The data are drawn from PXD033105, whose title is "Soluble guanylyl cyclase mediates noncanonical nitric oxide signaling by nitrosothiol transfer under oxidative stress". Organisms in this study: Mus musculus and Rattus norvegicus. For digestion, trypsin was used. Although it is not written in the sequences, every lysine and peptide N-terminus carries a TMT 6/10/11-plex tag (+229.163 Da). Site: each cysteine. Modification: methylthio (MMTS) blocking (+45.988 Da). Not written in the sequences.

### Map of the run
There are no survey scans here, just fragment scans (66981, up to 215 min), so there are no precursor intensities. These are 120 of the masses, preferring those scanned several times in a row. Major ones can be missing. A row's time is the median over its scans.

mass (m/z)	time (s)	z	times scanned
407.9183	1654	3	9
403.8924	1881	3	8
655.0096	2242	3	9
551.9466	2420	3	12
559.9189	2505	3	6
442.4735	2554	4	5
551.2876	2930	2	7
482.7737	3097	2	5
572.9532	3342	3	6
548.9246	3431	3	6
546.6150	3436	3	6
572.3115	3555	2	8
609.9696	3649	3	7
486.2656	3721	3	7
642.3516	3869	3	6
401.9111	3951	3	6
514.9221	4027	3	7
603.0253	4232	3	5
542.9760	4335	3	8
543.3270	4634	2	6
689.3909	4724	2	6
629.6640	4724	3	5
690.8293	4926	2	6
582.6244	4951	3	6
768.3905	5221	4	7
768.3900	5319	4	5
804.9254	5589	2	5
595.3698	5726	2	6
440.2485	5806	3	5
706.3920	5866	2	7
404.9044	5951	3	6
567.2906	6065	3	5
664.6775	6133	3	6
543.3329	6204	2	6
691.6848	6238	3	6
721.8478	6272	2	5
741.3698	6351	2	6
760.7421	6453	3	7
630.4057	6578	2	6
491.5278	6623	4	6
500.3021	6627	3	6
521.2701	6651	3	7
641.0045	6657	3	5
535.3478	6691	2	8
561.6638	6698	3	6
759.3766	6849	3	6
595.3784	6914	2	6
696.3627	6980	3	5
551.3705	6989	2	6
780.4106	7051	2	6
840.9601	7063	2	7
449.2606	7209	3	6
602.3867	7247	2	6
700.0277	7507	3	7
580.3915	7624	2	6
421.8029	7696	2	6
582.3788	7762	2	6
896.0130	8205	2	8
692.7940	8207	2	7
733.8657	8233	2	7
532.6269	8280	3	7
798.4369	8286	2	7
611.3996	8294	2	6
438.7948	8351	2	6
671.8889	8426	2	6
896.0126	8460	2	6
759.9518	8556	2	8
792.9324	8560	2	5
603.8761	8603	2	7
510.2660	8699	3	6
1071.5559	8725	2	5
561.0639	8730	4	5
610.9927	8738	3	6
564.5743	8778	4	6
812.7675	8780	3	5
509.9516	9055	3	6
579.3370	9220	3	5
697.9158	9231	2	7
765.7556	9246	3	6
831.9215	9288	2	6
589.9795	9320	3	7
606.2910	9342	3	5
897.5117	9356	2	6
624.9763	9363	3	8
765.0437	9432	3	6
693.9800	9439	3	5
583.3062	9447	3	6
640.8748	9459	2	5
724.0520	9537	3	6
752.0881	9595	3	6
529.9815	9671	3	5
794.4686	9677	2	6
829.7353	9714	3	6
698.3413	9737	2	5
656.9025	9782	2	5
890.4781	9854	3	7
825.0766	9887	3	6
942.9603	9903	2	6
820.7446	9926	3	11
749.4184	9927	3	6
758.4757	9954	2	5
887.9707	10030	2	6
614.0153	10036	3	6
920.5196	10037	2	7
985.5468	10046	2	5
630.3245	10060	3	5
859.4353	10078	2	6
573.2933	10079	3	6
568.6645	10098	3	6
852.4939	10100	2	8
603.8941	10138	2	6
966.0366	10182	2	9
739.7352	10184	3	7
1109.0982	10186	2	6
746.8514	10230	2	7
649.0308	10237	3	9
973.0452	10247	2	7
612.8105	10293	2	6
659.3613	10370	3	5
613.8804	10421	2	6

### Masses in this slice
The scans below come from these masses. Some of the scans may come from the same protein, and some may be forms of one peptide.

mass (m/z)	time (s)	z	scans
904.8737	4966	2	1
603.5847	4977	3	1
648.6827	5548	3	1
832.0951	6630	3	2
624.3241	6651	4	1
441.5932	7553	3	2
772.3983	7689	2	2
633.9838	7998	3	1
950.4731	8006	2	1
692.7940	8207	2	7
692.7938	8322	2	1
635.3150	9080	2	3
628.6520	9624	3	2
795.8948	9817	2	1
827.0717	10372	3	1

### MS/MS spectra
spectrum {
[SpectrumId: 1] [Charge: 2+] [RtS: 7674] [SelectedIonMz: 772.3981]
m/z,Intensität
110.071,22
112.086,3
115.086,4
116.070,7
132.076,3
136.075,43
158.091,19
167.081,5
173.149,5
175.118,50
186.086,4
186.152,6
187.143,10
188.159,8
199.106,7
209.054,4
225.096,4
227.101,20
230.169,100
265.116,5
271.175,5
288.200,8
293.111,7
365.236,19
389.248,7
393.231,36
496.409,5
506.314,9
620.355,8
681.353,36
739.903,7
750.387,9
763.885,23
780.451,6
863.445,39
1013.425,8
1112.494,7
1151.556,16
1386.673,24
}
Explained peaks: y1 = 175.118, y2 = 288.200, y3 = 389.248, y5 = 681.353, y9 = 1151.556, b1 = 393.231, b2 = 506.314, b3 = 620.355, b5 = 863.445, y1-NH3 = 158.091, y2-NH3 = 271.175, a1 = 365.236, parent-NH3^2 = 763.885, YE-CO internal = 265.116, YE internal = 293.111, R-NH3 immonium = 112.086, Y immonium = 136.075, whole tag = 230.169
Best hit: YLNQDYETLR
Confidence: very strong
From: Calpain-2 catalytic subunit (Capn2, Q07009, Rattus norvegicus)

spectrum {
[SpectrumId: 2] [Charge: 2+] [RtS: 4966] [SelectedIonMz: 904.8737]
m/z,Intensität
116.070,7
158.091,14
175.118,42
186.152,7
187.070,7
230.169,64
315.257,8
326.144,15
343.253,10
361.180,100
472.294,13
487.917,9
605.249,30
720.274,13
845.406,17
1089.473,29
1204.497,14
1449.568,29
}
Explained peaks: y1 = 175.118, y3 = 361.180, y5 = 605.249, y6 = 720.274, b1 = 343.253, b2 = 472.294, b5 = 845.406, b7 = 1089.473, b8 = 1204.497, y1-NH3 = 158.091, a1 = 315.257, GE internal = 187.070, whole tag = 230.169
Best hit: LEEEDEDDEDGER
Confidence: very strong
From: Calpain-2 catalytic subunit (Capn2, Q07009, Rattus norvegicus)

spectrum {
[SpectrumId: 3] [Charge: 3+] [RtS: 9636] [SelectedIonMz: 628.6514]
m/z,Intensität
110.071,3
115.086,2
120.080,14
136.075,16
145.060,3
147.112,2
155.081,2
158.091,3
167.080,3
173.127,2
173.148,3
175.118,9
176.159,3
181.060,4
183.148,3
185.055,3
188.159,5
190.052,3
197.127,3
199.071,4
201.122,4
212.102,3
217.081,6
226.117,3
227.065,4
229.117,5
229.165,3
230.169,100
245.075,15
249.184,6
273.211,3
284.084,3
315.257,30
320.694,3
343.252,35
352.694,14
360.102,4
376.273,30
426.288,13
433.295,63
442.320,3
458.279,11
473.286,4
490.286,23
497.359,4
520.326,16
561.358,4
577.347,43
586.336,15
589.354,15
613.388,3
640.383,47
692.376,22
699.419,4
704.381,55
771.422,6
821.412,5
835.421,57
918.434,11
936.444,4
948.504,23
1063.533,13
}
Explained peaks: y1 = 376.273, y2 = 433.295, y3 = 520.326, y4 = 577.347, y5 = 692.376, y6 = 821.412, y7 = 936.444, b1 = 343.252, b2 = 490.286, b3 = 589.354, b4 = 704.381, b5 = 835.421, b6 = 948.504, b7 = 1063.533, y7-H2O = 918.434, b2-CH4SO = 426.288, b4-CH4SO = 640.383, b5-CH4SO = 771.422, a1 = 315.257, a3 = 561.358, GS internal = 145.060, LD-CO internal = 201.122, DE-CO internal = 217.081, DE-H2O internal = 227.065, LD internal = 229.117, DE internal = 245.075, DED internal = 360.102, whole tag = 230.169
Best hit: IM(+15.99)VDMLDEDGSGK
Confidence: very strong
From: Calpain-2 catalytic subunit (Capn2, Q07009, Rattus norvegicus)

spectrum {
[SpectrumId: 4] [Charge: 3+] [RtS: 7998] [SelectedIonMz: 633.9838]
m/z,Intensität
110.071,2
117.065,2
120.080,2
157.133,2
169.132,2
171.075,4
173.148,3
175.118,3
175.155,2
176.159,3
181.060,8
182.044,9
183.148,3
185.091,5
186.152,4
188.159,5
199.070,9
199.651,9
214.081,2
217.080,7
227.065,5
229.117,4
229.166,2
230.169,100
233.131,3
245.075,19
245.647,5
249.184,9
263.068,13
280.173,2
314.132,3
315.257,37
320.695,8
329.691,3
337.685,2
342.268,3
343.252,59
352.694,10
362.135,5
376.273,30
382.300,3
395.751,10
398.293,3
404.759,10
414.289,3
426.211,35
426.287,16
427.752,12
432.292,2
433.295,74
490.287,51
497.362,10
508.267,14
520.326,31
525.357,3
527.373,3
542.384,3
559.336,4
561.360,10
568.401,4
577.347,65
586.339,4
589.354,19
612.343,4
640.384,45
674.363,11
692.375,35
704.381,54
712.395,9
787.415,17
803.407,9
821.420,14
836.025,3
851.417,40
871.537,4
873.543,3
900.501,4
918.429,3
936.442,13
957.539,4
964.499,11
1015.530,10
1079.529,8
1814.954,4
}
Against scan 3, this peptide measures about 16.00 Da heavier. Shared peaks include scan 3's b4, y1, y2, y3, y4, y5, y6 and y7. Moved by the same mass: scan 3's b5 to 851.417, b6 to 964.499, b7 to 1079.529.
Explained peaks: y1 = 376.273, y2 = 433.295, y3 = 520.326, y4 = 577.347, y5 = 692.375, y6 = 821.420, y7 = 936.442, b1 = 343.252, b2 = 490.287, b3 = 589.354, b4 = 704.381, b5 = 851.417, b6 = 964.499, b7 = 1079.529, y4-H2O = 559.336, y4-H2O^2 = 280.173, y5-H2O = 674.363, y5-H2O^2 = 337.685, y6-H2O = 803.407, y7-H2O = 918.429, b2-CH4SO = 426.287, b3-CH4SO = 525.357, b4-CH4SO = 640.384, b5-CH4SO = 787.415, b6-CH4SO = 900.501, b7-CH4SO = 1015.530, a1 = 315.257, a3 = 561.360, DE-CO internal = 217.080, DE-H2O internal = 227.065, LD internal = 229.117, DE internal = 245.075, DM(+15.99) internal = 263.068, M(+15.99)VD internal = 362.135, whole tag = 230.169
Best hit: IM(+15.99)VDM(+15.99)LDEDGSGK
Confidence: very strong
From: Calpain-2 catalytic subunit (Capn2, Q07009, Rattus norvegicus)

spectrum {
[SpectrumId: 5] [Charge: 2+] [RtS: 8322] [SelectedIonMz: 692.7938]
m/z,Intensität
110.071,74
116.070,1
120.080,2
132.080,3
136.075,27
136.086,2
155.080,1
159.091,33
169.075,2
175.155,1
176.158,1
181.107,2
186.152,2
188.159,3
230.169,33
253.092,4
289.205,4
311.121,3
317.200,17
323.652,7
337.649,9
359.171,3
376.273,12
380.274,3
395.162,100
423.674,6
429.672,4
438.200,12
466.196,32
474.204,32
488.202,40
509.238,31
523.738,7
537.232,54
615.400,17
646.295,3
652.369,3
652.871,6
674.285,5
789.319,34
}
Explained peaks: y2 = 311.121, b1 = 317.200, b2 = 466.196, b3 = 537.232, b4 = 674.285, b4^2 = 337.649, b5 = 789.319, b5^2 = 395.162, b6^2 = 488.202, a1 = 289.205, a2 = 438.200, a3 = 509.238, a4 = 646.295, HD internal = 253.092, H immonium = 110.071, Y immonium = 136.075, W immonium = 159.091, whole tag = 230.169
Best hit: SCAHDWVYE
Confidence: very strong
From: Nucleoside diphosphate kinase B (Nme2, P19804, Rattus norvegicus)

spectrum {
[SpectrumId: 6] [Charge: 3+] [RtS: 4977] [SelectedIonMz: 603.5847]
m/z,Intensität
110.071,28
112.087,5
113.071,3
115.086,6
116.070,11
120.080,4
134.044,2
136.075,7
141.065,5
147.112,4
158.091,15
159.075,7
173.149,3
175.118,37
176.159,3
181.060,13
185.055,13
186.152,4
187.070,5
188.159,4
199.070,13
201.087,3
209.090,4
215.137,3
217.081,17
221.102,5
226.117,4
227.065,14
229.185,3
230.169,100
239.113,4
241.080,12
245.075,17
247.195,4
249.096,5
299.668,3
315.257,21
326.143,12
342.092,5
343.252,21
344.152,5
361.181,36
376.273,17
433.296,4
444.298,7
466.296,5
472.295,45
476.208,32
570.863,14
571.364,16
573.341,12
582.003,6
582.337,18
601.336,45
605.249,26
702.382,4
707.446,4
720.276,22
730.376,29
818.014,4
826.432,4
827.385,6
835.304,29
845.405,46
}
The same neutral mass as scan 2, in a different charge state and at about the same time. Shared peaks include that scan's b1, b2, b5, y1, y3, y5 and y6.
Explained peaks: y1 = 175.118, y3 = 361.181, y4 = 476.208, y5 = 605.249, y6 = 720.276, y7 = 835.304, b1 = 343.252, b2 = 472.295, b3 = 601.336, b4 = 730.376, b5 = 845.405, y1-NH3 = 158.091, y3-NH3 = 344.152, b5-H2O = 827.385, a1 = 315.257, a2 = 444.298, a3 = 573.341, a4 = 702.382, GE-CO internal = 159.075, GE internal = 187.070, ED-CO internal = 217.081, ED-H2O internal = 227.065, ED internal = 245.075, R-NH3 immonium = 112.087, whole tag = 230.169
Best hit: LEEEDEDDEDGER
Confidence: very strong
From: Calpain-2 catalytic subunit (Capn2, Q07009, Rattus norvegicus)

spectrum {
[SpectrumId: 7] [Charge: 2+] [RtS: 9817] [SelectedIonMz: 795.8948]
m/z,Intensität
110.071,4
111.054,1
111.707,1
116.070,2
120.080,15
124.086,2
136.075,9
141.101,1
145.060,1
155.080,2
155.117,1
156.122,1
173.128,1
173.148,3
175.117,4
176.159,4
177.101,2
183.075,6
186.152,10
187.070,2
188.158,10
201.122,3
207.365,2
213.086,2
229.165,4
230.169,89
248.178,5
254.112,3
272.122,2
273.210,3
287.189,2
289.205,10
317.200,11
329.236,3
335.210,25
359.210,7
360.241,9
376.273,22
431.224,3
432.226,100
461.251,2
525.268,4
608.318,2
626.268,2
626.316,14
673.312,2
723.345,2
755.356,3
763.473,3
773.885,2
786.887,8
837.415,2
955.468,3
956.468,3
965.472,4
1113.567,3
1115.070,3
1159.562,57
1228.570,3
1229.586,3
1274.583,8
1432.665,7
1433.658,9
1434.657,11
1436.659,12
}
Explained peaks: y1 = 376.273, y2 = 525.268, y3 = 626.316, y4 = 755.356, y6 = 955.468, y8 = 1159.562, y9 = 1274.583, b1 = 317.200, b2 = 432.226, b5 = 723.345, b7 = 965.472, a1 = 289.205, a3 = 461.251, parent-H2O^2 = 786.887, SI-CO internal = 173.128, SI internal = 201.122, F immonium = 120.080, whole tag = 230.169, y6 M+1 = 956.468
Best hit: SDGFSIETCK
Confidence: very strong
From: Calpain-2 catalytic subunit (Capn2, Q07009, Rattus norvegicus)

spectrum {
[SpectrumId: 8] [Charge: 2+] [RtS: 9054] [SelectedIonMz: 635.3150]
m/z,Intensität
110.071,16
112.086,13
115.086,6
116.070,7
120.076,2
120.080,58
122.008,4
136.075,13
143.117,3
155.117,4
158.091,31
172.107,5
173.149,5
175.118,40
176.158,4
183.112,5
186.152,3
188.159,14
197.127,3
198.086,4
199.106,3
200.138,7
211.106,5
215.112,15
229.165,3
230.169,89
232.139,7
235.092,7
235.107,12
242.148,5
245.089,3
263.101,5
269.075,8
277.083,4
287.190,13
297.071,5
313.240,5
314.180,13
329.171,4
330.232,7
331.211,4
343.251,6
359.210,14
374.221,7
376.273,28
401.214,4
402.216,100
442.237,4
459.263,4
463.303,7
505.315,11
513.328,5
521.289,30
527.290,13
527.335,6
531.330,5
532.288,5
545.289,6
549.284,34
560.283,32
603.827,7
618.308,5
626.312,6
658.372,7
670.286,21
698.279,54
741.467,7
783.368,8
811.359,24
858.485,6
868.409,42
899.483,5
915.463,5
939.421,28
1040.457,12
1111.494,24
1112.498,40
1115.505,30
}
Explained peaks: y1 = 175.118, y2 = 232.139, y4 = 459.263, y7 = 868.409, b1 = 287.190, b2 = 402.216, b3 = 549.284, b4 = 698.279, b5 = 811.359, b6 = 939.421, y1-NH3 = 158.091, y2-NH3 = 215.112, y3-NH3 = 314.180, y4-NH3 = 442.237, a2 = 374.221, a3 = 521.289, a4 = 670.286, a5 = 783.368, parent-H2O^2 = 626.312, DF-CO internal = 235.107, IQ internal = 242.148, DF internal = 263.101, FC-CO internal = 269.075, FC internal = 297.071, R-NH3 immonium = 112.086, F immonium = 120.080, whole tag = 230.169
Best hit: GDFCIQVGR
Confidence: very strong
From: Nucleoside diphosphate kinase B (Nme2, P19804, Rattus norvegicus) (or a close relative)

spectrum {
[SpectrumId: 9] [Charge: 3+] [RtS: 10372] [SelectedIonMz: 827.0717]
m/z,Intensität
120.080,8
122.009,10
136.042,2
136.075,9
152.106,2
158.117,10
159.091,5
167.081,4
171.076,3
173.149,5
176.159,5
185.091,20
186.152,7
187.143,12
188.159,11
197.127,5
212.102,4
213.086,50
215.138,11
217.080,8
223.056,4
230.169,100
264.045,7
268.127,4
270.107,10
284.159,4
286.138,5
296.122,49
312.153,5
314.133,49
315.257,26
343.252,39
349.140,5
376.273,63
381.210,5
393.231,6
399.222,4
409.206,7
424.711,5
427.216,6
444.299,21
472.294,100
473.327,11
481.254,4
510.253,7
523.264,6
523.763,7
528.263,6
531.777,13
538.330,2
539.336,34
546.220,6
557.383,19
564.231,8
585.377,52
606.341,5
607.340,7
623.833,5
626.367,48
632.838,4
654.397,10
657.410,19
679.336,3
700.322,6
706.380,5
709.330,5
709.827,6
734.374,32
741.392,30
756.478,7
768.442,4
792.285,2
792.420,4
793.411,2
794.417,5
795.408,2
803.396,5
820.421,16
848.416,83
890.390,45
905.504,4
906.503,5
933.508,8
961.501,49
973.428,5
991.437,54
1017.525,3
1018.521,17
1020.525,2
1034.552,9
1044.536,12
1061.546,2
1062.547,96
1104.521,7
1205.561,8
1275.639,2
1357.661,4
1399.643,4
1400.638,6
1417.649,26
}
Explained peaks: y1 = 376.273, y2 = 539.336, y3 = 626.367, y4 = 741.392, y5 = 890.390, y6 = 991.437, y7 = 1104.521, y8 = 1205.561, y10 = 1417.649, y10^2 = 709.330, b1 = 343.252, b2 = 472.294, b3 = 585.377, b4 = 734.374, b5 = 848.416, b6 = 961.501, b7 = 1062.547, y6-H2O = 973.428, y10-H2O = 1399.643, y10-H2O^2 = 700.322, b7-H2O = 1044.536, b10-H2O = 1357.661, a1 = 315.257, a2 = 444.299, a3 = 557.383, a4 = 706.380, a5 = 820.421, a6 = 933.508, a7 = 1034.552, PD-CO internal = 185.091, LT-CO internal = 187.143, LT-H2O internal = 197.127, PD internal = 213.086, LT internal = 215.138, DT internal = 217.080, CN internal = 264.045, TPD-H2O internal = 296.122, TPD internal = 314.133, LTPD internal = 427.216, PDTLT internal = 528.263, Y immonium = 136.075, whole tag = 230.169, y10^2 M+1 = 709.827, y10-H2O M+1 = 1400.638
Best hit: LEICNLTPDTLTCDSYK
Confidence: very strong
From: Calpain-2 catalytic subunit (Capn2, Q07009, Rattus norvegicus)

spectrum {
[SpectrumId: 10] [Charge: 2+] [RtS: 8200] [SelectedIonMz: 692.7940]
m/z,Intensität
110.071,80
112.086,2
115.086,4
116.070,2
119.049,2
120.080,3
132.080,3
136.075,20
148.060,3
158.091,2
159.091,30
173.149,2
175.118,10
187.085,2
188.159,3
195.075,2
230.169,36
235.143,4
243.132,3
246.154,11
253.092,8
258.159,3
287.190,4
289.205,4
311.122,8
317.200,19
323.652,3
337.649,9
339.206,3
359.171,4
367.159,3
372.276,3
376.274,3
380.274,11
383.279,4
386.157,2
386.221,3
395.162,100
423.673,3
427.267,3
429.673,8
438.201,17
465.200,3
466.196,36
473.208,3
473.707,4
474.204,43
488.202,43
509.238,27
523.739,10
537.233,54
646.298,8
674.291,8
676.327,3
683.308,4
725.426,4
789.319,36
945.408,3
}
The same precursor as scan 5, but 2 min earlier. Shared peaks include that scan's b2, b3, b4, b4^2, b5, b5^2, b6^2 and y2.
Explained peaks: y1 = 148.060, y2 = 311.122, b1 = 317.200, b2 = 466.196, b3 = 537.233, b4 = 674.291, b4^2 = 337.649, b5 = 789.319, b5^2 = 395.162, b6^2 = 488.202, b5-H2O^2 = 386.157, a1 = 289.205, a2 = 438.201, a3 = 509.238, a4 = 646.298, HD internal = 253.092, H immonium = 110.071, Y immonium = 136.075, W immonium = 159.091, whole tag = 230.169
Best hit: SCAHDWVYE
Confidence: very strong
From: Nucleoside diphosphate kinase B (Nme2, P19804, Rattus norvegicus)

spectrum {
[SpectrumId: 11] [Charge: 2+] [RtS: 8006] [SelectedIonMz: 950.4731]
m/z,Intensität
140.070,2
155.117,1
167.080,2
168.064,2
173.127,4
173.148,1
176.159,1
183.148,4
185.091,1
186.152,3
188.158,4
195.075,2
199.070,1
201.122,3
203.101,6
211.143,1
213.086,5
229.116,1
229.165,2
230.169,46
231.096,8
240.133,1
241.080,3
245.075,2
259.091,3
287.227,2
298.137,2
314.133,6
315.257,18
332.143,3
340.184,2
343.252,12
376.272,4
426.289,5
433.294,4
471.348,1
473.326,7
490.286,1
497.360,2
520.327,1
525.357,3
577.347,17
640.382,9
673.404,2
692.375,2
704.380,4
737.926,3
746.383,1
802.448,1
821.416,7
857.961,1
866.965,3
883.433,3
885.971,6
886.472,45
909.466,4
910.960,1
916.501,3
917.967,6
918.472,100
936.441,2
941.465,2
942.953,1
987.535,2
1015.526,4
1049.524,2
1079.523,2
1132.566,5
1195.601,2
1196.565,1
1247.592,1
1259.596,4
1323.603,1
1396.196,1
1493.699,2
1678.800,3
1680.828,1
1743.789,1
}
The same neutral mass as scan 4, in a different charge state and at about the same time. The peaks in common include that scan's b7, y1, y2, y3, y4, y5, y6 and y7.
Explained peaks: y1 = 376.272, y2 = 433.294, y3 = 520.327, y4 = 577.347, y5 = 692.375, y6 = 821.416, y7 = 936.441, y8 = 1049.524, y9 = 1196.565, b1 = 343.252, b2 = 490.286, b4 = 704.380, b7 = 1079.523, b9 = 1323.603, y9-CH4SO = 1132.566, y10-CH4SO = 1247.592, y12-CH4SO = 1493.699, b2-CH4SO = 426.289, b3-CH4SO = 525.357, b4-CH4SO = 640.382, b7-CH4SO = 1015.526, b9-CH4SO = 1259.596, a1 = 315.257, parent-CH4SO^2 = 918.472, parent-H2O^2 = 941.465, whole tag = 230.169
Best hit: IM(+15.99)VDM(+15.99)LDEDGSGK
Confidence: very strong
From: Calpain-2 catalytic subunit (Capn2, Q07009, Rattus norvegicus)

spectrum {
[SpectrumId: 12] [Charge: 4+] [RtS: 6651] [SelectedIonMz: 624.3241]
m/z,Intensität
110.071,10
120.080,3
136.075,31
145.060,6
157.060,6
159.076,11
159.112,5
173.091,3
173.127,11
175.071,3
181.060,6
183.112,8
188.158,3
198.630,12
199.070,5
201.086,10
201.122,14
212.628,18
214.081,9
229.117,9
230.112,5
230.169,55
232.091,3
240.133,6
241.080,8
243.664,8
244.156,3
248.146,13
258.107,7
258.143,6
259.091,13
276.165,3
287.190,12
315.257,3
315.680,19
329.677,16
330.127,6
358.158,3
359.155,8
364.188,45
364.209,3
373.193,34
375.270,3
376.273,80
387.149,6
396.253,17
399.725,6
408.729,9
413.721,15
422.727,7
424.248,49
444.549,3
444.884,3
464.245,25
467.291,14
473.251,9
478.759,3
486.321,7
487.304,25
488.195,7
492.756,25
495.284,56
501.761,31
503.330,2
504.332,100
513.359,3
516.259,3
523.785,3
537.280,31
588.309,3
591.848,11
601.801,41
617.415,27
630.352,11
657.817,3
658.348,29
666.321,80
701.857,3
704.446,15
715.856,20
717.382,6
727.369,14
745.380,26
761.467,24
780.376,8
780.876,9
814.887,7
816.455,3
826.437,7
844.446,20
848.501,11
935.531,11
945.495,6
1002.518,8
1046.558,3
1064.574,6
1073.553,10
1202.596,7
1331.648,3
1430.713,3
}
Explained peaks: y1 = 376.273, y2 = 504.332, y3 = 617.415, y4 = 704.446, y5 = 761.467, y6 = 848.501, y7 = 935.531, y8 = 1064.574, b1 = 287.190, b2 = 424.248, b2^2 = 212.628, b3 = 495.284, b3^2 = 248.146, b4 = 658.348, b4^2 = 329.677, b5 = 745.380, b5^2 = 373.193, b6 = 844.446, b6^2 = 422.727, b7 = 945.495, b7^2 = 473.251, b8 = 1002.518, b8^2 = 501.761, b9 = 1073.553, b9^2 = 537.280, b10 = 1202.596, b10^2 = 601.801, b11^2 = 666.321, b12 = 1430.713, b12^2 = 715.856, b13^2 = 780.376, y2-H2O = 486.321, y2-NH3 = 487.304, y2-NH3^2 = 244.156, y8-H2O = 1046.558, y8-H2O^2 = 523.785, b5-H2O = 727.369, b5-H2O^2 = 364.188, b6-H2O = 826.437, b6-H2O^2 = 413.721, b7-H2O^2 = 464.245, b8-H2O^2 = 492.756, b14-H2O^2 = 814.887, a2 = 396.253, a3 = 467.291, a4 = 630.352, a5 = 717.382, a6 = 816.455, SG internal = 145.060, SS-H2O internal = 157.060, TG internal = 159.076, AE-CO internal = 173.091, VT-CO internal = 173.127, SS internal = 175.071, VT-H2O internal = 183.112, AE internal = 201.086, VT internal = 201.122, SSG-H2O internal = 214.081, EV internal = 229.117, TGA internal = 230.112, SSG internal = 232.091, VTG-H2O internal = 240.133, EE-H2O internal = 241.080, GAE internal = 258.107, VTG internal = 258.143, EE internal = 259.091, AEE internal = 330.127, EEV internal = 358.158, TGAE internal = 359.155, GAEE internal = 387.149, H immonium = 110.071, Y immonium = 136.075, whole tag = 230.169, b13^2 M+1 = 780.876
Best hit: GHAYSVTGAEEVESSGSLQK
Confidence: very strong
From: Calpain-2 catalytic subunit (Capn2, Q07009, Rattus norvegicus)

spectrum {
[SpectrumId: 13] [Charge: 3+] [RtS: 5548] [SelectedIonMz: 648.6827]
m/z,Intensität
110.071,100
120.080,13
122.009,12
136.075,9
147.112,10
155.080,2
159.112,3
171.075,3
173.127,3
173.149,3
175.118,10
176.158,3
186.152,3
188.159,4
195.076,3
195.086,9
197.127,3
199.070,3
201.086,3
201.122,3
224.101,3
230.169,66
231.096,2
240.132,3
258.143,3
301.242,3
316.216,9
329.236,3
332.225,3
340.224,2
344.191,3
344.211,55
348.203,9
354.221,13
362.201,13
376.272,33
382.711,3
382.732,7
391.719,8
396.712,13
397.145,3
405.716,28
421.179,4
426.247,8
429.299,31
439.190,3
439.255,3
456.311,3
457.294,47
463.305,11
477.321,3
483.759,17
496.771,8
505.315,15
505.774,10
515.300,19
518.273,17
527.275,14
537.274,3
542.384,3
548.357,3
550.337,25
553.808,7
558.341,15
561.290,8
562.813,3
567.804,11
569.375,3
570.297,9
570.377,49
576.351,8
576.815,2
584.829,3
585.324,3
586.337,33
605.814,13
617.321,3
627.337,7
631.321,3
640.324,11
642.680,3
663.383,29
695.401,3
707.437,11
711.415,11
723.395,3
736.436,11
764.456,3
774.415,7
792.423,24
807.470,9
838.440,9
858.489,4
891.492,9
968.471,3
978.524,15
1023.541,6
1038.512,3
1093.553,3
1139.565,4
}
Explained peaks: y1 = 376.272, y2 = 505.315, y3 = 576.351, y4 = 663.383, y5 = 792.423, y5^2 = 396.712, y6 = 891.492, y7 = 978.524, y8 = 1093.553, b1 = 344.211, b2 = 457.294, b3 = 570.377, b4 = 707.437, b4^2 = 354.221, b5 = 764.456, b5^2 = 382.732, b6^2 = 426.247, b7^2 = 483.759, b8^2 = 527.275, b9^2 = 576.815, y3-H2O = 558.341, y5-H2O = 774.415, b8-H2O^2 = 518.273, b9-H2O^2 = 567.804, a1 = 316.216, a2 = 429.299, a3 = 542.384, parent-H2O^3 = 642.680, HG internal = 195.086, AE internal = 201.086, HGSD internal = 397.145, H immonium = 110.071, whole tag = 230.169
Best hit: NIIHGSDSVESAEK
Confidence: very strong
From: Nucleoside diphosphate kinase B (Nme2, P19804, Rattus norvegicus) (or a close relative)

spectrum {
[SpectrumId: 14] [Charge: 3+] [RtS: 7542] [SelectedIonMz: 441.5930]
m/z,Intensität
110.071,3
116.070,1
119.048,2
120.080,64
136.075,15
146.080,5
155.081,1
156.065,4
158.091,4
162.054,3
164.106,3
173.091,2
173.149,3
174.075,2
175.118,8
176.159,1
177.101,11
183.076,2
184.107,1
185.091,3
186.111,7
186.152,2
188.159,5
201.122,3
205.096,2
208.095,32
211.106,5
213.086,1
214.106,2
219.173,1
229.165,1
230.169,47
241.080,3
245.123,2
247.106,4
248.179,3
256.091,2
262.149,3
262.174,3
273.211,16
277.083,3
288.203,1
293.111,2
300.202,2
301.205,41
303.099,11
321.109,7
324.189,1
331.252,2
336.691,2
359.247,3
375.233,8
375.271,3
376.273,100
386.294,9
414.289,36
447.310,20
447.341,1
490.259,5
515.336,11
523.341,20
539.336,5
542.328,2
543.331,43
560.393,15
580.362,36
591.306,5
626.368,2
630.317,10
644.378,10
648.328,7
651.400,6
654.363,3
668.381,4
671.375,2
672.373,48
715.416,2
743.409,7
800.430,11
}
Explained peaks: y1 = 376.273, y2 = 523.341, y2^2 = 262.174, y3 = 580.362, y4 = 651.400, b1 = 301.205, b2 = 414.289, b3 = 543.331, b4 = 672.373, b5 = 743.409, b6 = 800.430, y1-NH3 = 359.247, b4-H2O = 654.363, a1 = 273.211, a2 = 386.294, a3 = 515.336, a4 = 644.378, a5 = 715.416, GF-CO internal = 177.101, GF internal = 205.096, F immonium = 120.080, whole tag = 230.169
Best hit: ALEEAGFK
Confidence: very strong
From: Calpain-2 catalytic subunit (Capn2, Q07009, Rattus norvegicus)

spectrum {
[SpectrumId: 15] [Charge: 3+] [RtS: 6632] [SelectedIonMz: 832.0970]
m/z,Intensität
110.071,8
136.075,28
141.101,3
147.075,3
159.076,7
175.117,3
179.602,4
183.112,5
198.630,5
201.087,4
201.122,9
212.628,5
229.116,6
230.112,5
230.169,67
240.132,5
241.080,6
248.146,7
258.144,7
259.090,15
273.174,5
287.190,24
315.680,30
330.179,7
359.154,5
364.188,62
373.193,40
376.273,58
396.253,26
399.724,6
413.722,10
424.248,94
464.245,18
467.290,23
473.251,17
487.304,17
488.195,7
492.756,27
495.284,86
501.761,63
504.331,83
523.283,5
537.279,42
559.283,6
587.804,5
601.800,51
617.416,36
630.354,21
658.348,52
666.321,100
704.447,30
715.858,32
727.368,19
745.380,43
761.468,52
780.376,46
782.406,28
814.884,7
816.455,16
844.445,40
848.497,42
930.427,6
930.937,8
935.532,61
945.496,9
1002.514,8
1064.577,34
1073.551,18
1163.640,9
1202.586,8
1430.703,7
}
The same neutral mass as scan 12, at another charge and at about the same time. Recurring here: scan 12's y1, y2, y3, y4, y5, y6, y7 and y8.
Explained peaks: y1 = 376.273, y2 = 504.331, y3 = 617.416, y4 = 704.447, y5 = 761.468, y6 = 848.497, y7 = 935.532, y8 = 1064.577, y9 = 1163.640, b1 = 287.190, b2 = 424.248, b2^2 = 212.628, b3 = 495.284, b3^2 = 248.146, b4 = 658.348, b5 = 745.380, b5^2 = 373.193, b6 = 844.445, b7 = 945.496, b7^2 = 473.251, b8 = 1002.514, b8^2 = 501.761, b9 = 1073.551, b9^2 = 537.279, b10 = 1202.586, b10^2 = 601.800, b11^2 = 666.321, b12 = 1430.703, b12^2 = 715.858, b13^2 = 780.376, y2-NH3 = 487.304, b5-H2O = 727.368, b5-H2O^2 = 364.188, b6-H2O^2 = 413.722, b7-H2O^2 = 464.245, b8-H2O^2 = 492.756, b14-H2O^2 = 814.884, b17-H2O^2 = 930.427, a2 = 396.253, a3 = 467.290, a4 = 630.354, a6 = 816.455, TG internal = 159.076, VT-H2O internal = 183.112, AE internal = 201.087, VT internal = 201.122, EV internal = 229.116, TGA internal = 230.112, VTG-H2O internal = 240.132, EE-H2O internal = 241.080, VTG internal = 258.144, EE internal = 259.090, TGAE internal = 359.154, H immonium = 110.071, Y immonium = 136.075, whole tag = 230.169, b17-H2O^2 M+1 = 930.937
Best hit: GHAYSVTGAEEVESSGSLQK
Confidence: very strong
From: Calpain-2 catalytic subunit (Capn2, Q07009, Rattus norvegicus)

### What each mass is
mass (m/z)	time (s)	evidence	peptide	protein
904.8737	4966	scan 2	LEEEDEDDEDGER	Capn2
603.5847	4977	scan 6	LEEEDEDDEDGER	Capn2
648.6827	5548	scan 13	NIIHGSDSVESAEK	Nme2 (or a close relative)
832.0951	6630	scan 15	GHAYSVTGAEEVESSGSLQK	Capn2
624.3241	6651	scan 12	GHAYSVTGAEEVESSGSLQK	Capn2
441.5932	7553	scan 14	ALEEAGFK	Capn2
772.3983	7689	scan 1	YLNQDYETLR	Capn2
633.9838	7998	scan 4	IM(+15.99)VDM(+15.99)LDEDGSGK	Capn2
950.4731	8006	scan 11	IM(+15.99)VDM(+15.99)LDEDGSGK	Capn2
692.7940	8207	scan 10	SCAHDWVYE	Nme2
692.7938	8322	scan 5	SCAHDWVYE	Nme2
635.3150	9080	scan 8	GDFCIQVGR	Nme2 (or a close relative)
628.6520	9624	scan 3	IM(+15.99)VDMLDEDGSGK	Capn2
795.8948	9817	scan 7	SDGFSIETCK	Capn2
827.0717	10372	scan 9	LEICNLTPDTLTCDSYK	Capn2

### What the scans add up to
- Scans 1, 2, 3, 4, 6, 7, 9, 11, 12, 14 and 15: 7 peptides of Calpain-2 catalytic subunit (Capn2, Q07009, Rattus norvegicus). These scans cover residues 27-36, 261-280, 338-354, 391-403, 569-591 and 630-637 of its 700 residues.
- Scans 5, 8, 10 and 13: 3 peptides of Nucleoside diphosphate kinase B (Nme2, P19804, Rattus norvegicus). These scans cover residues 106-128 and 144-152 of its 152 residues. 2 of the peptides could also come from a close relative.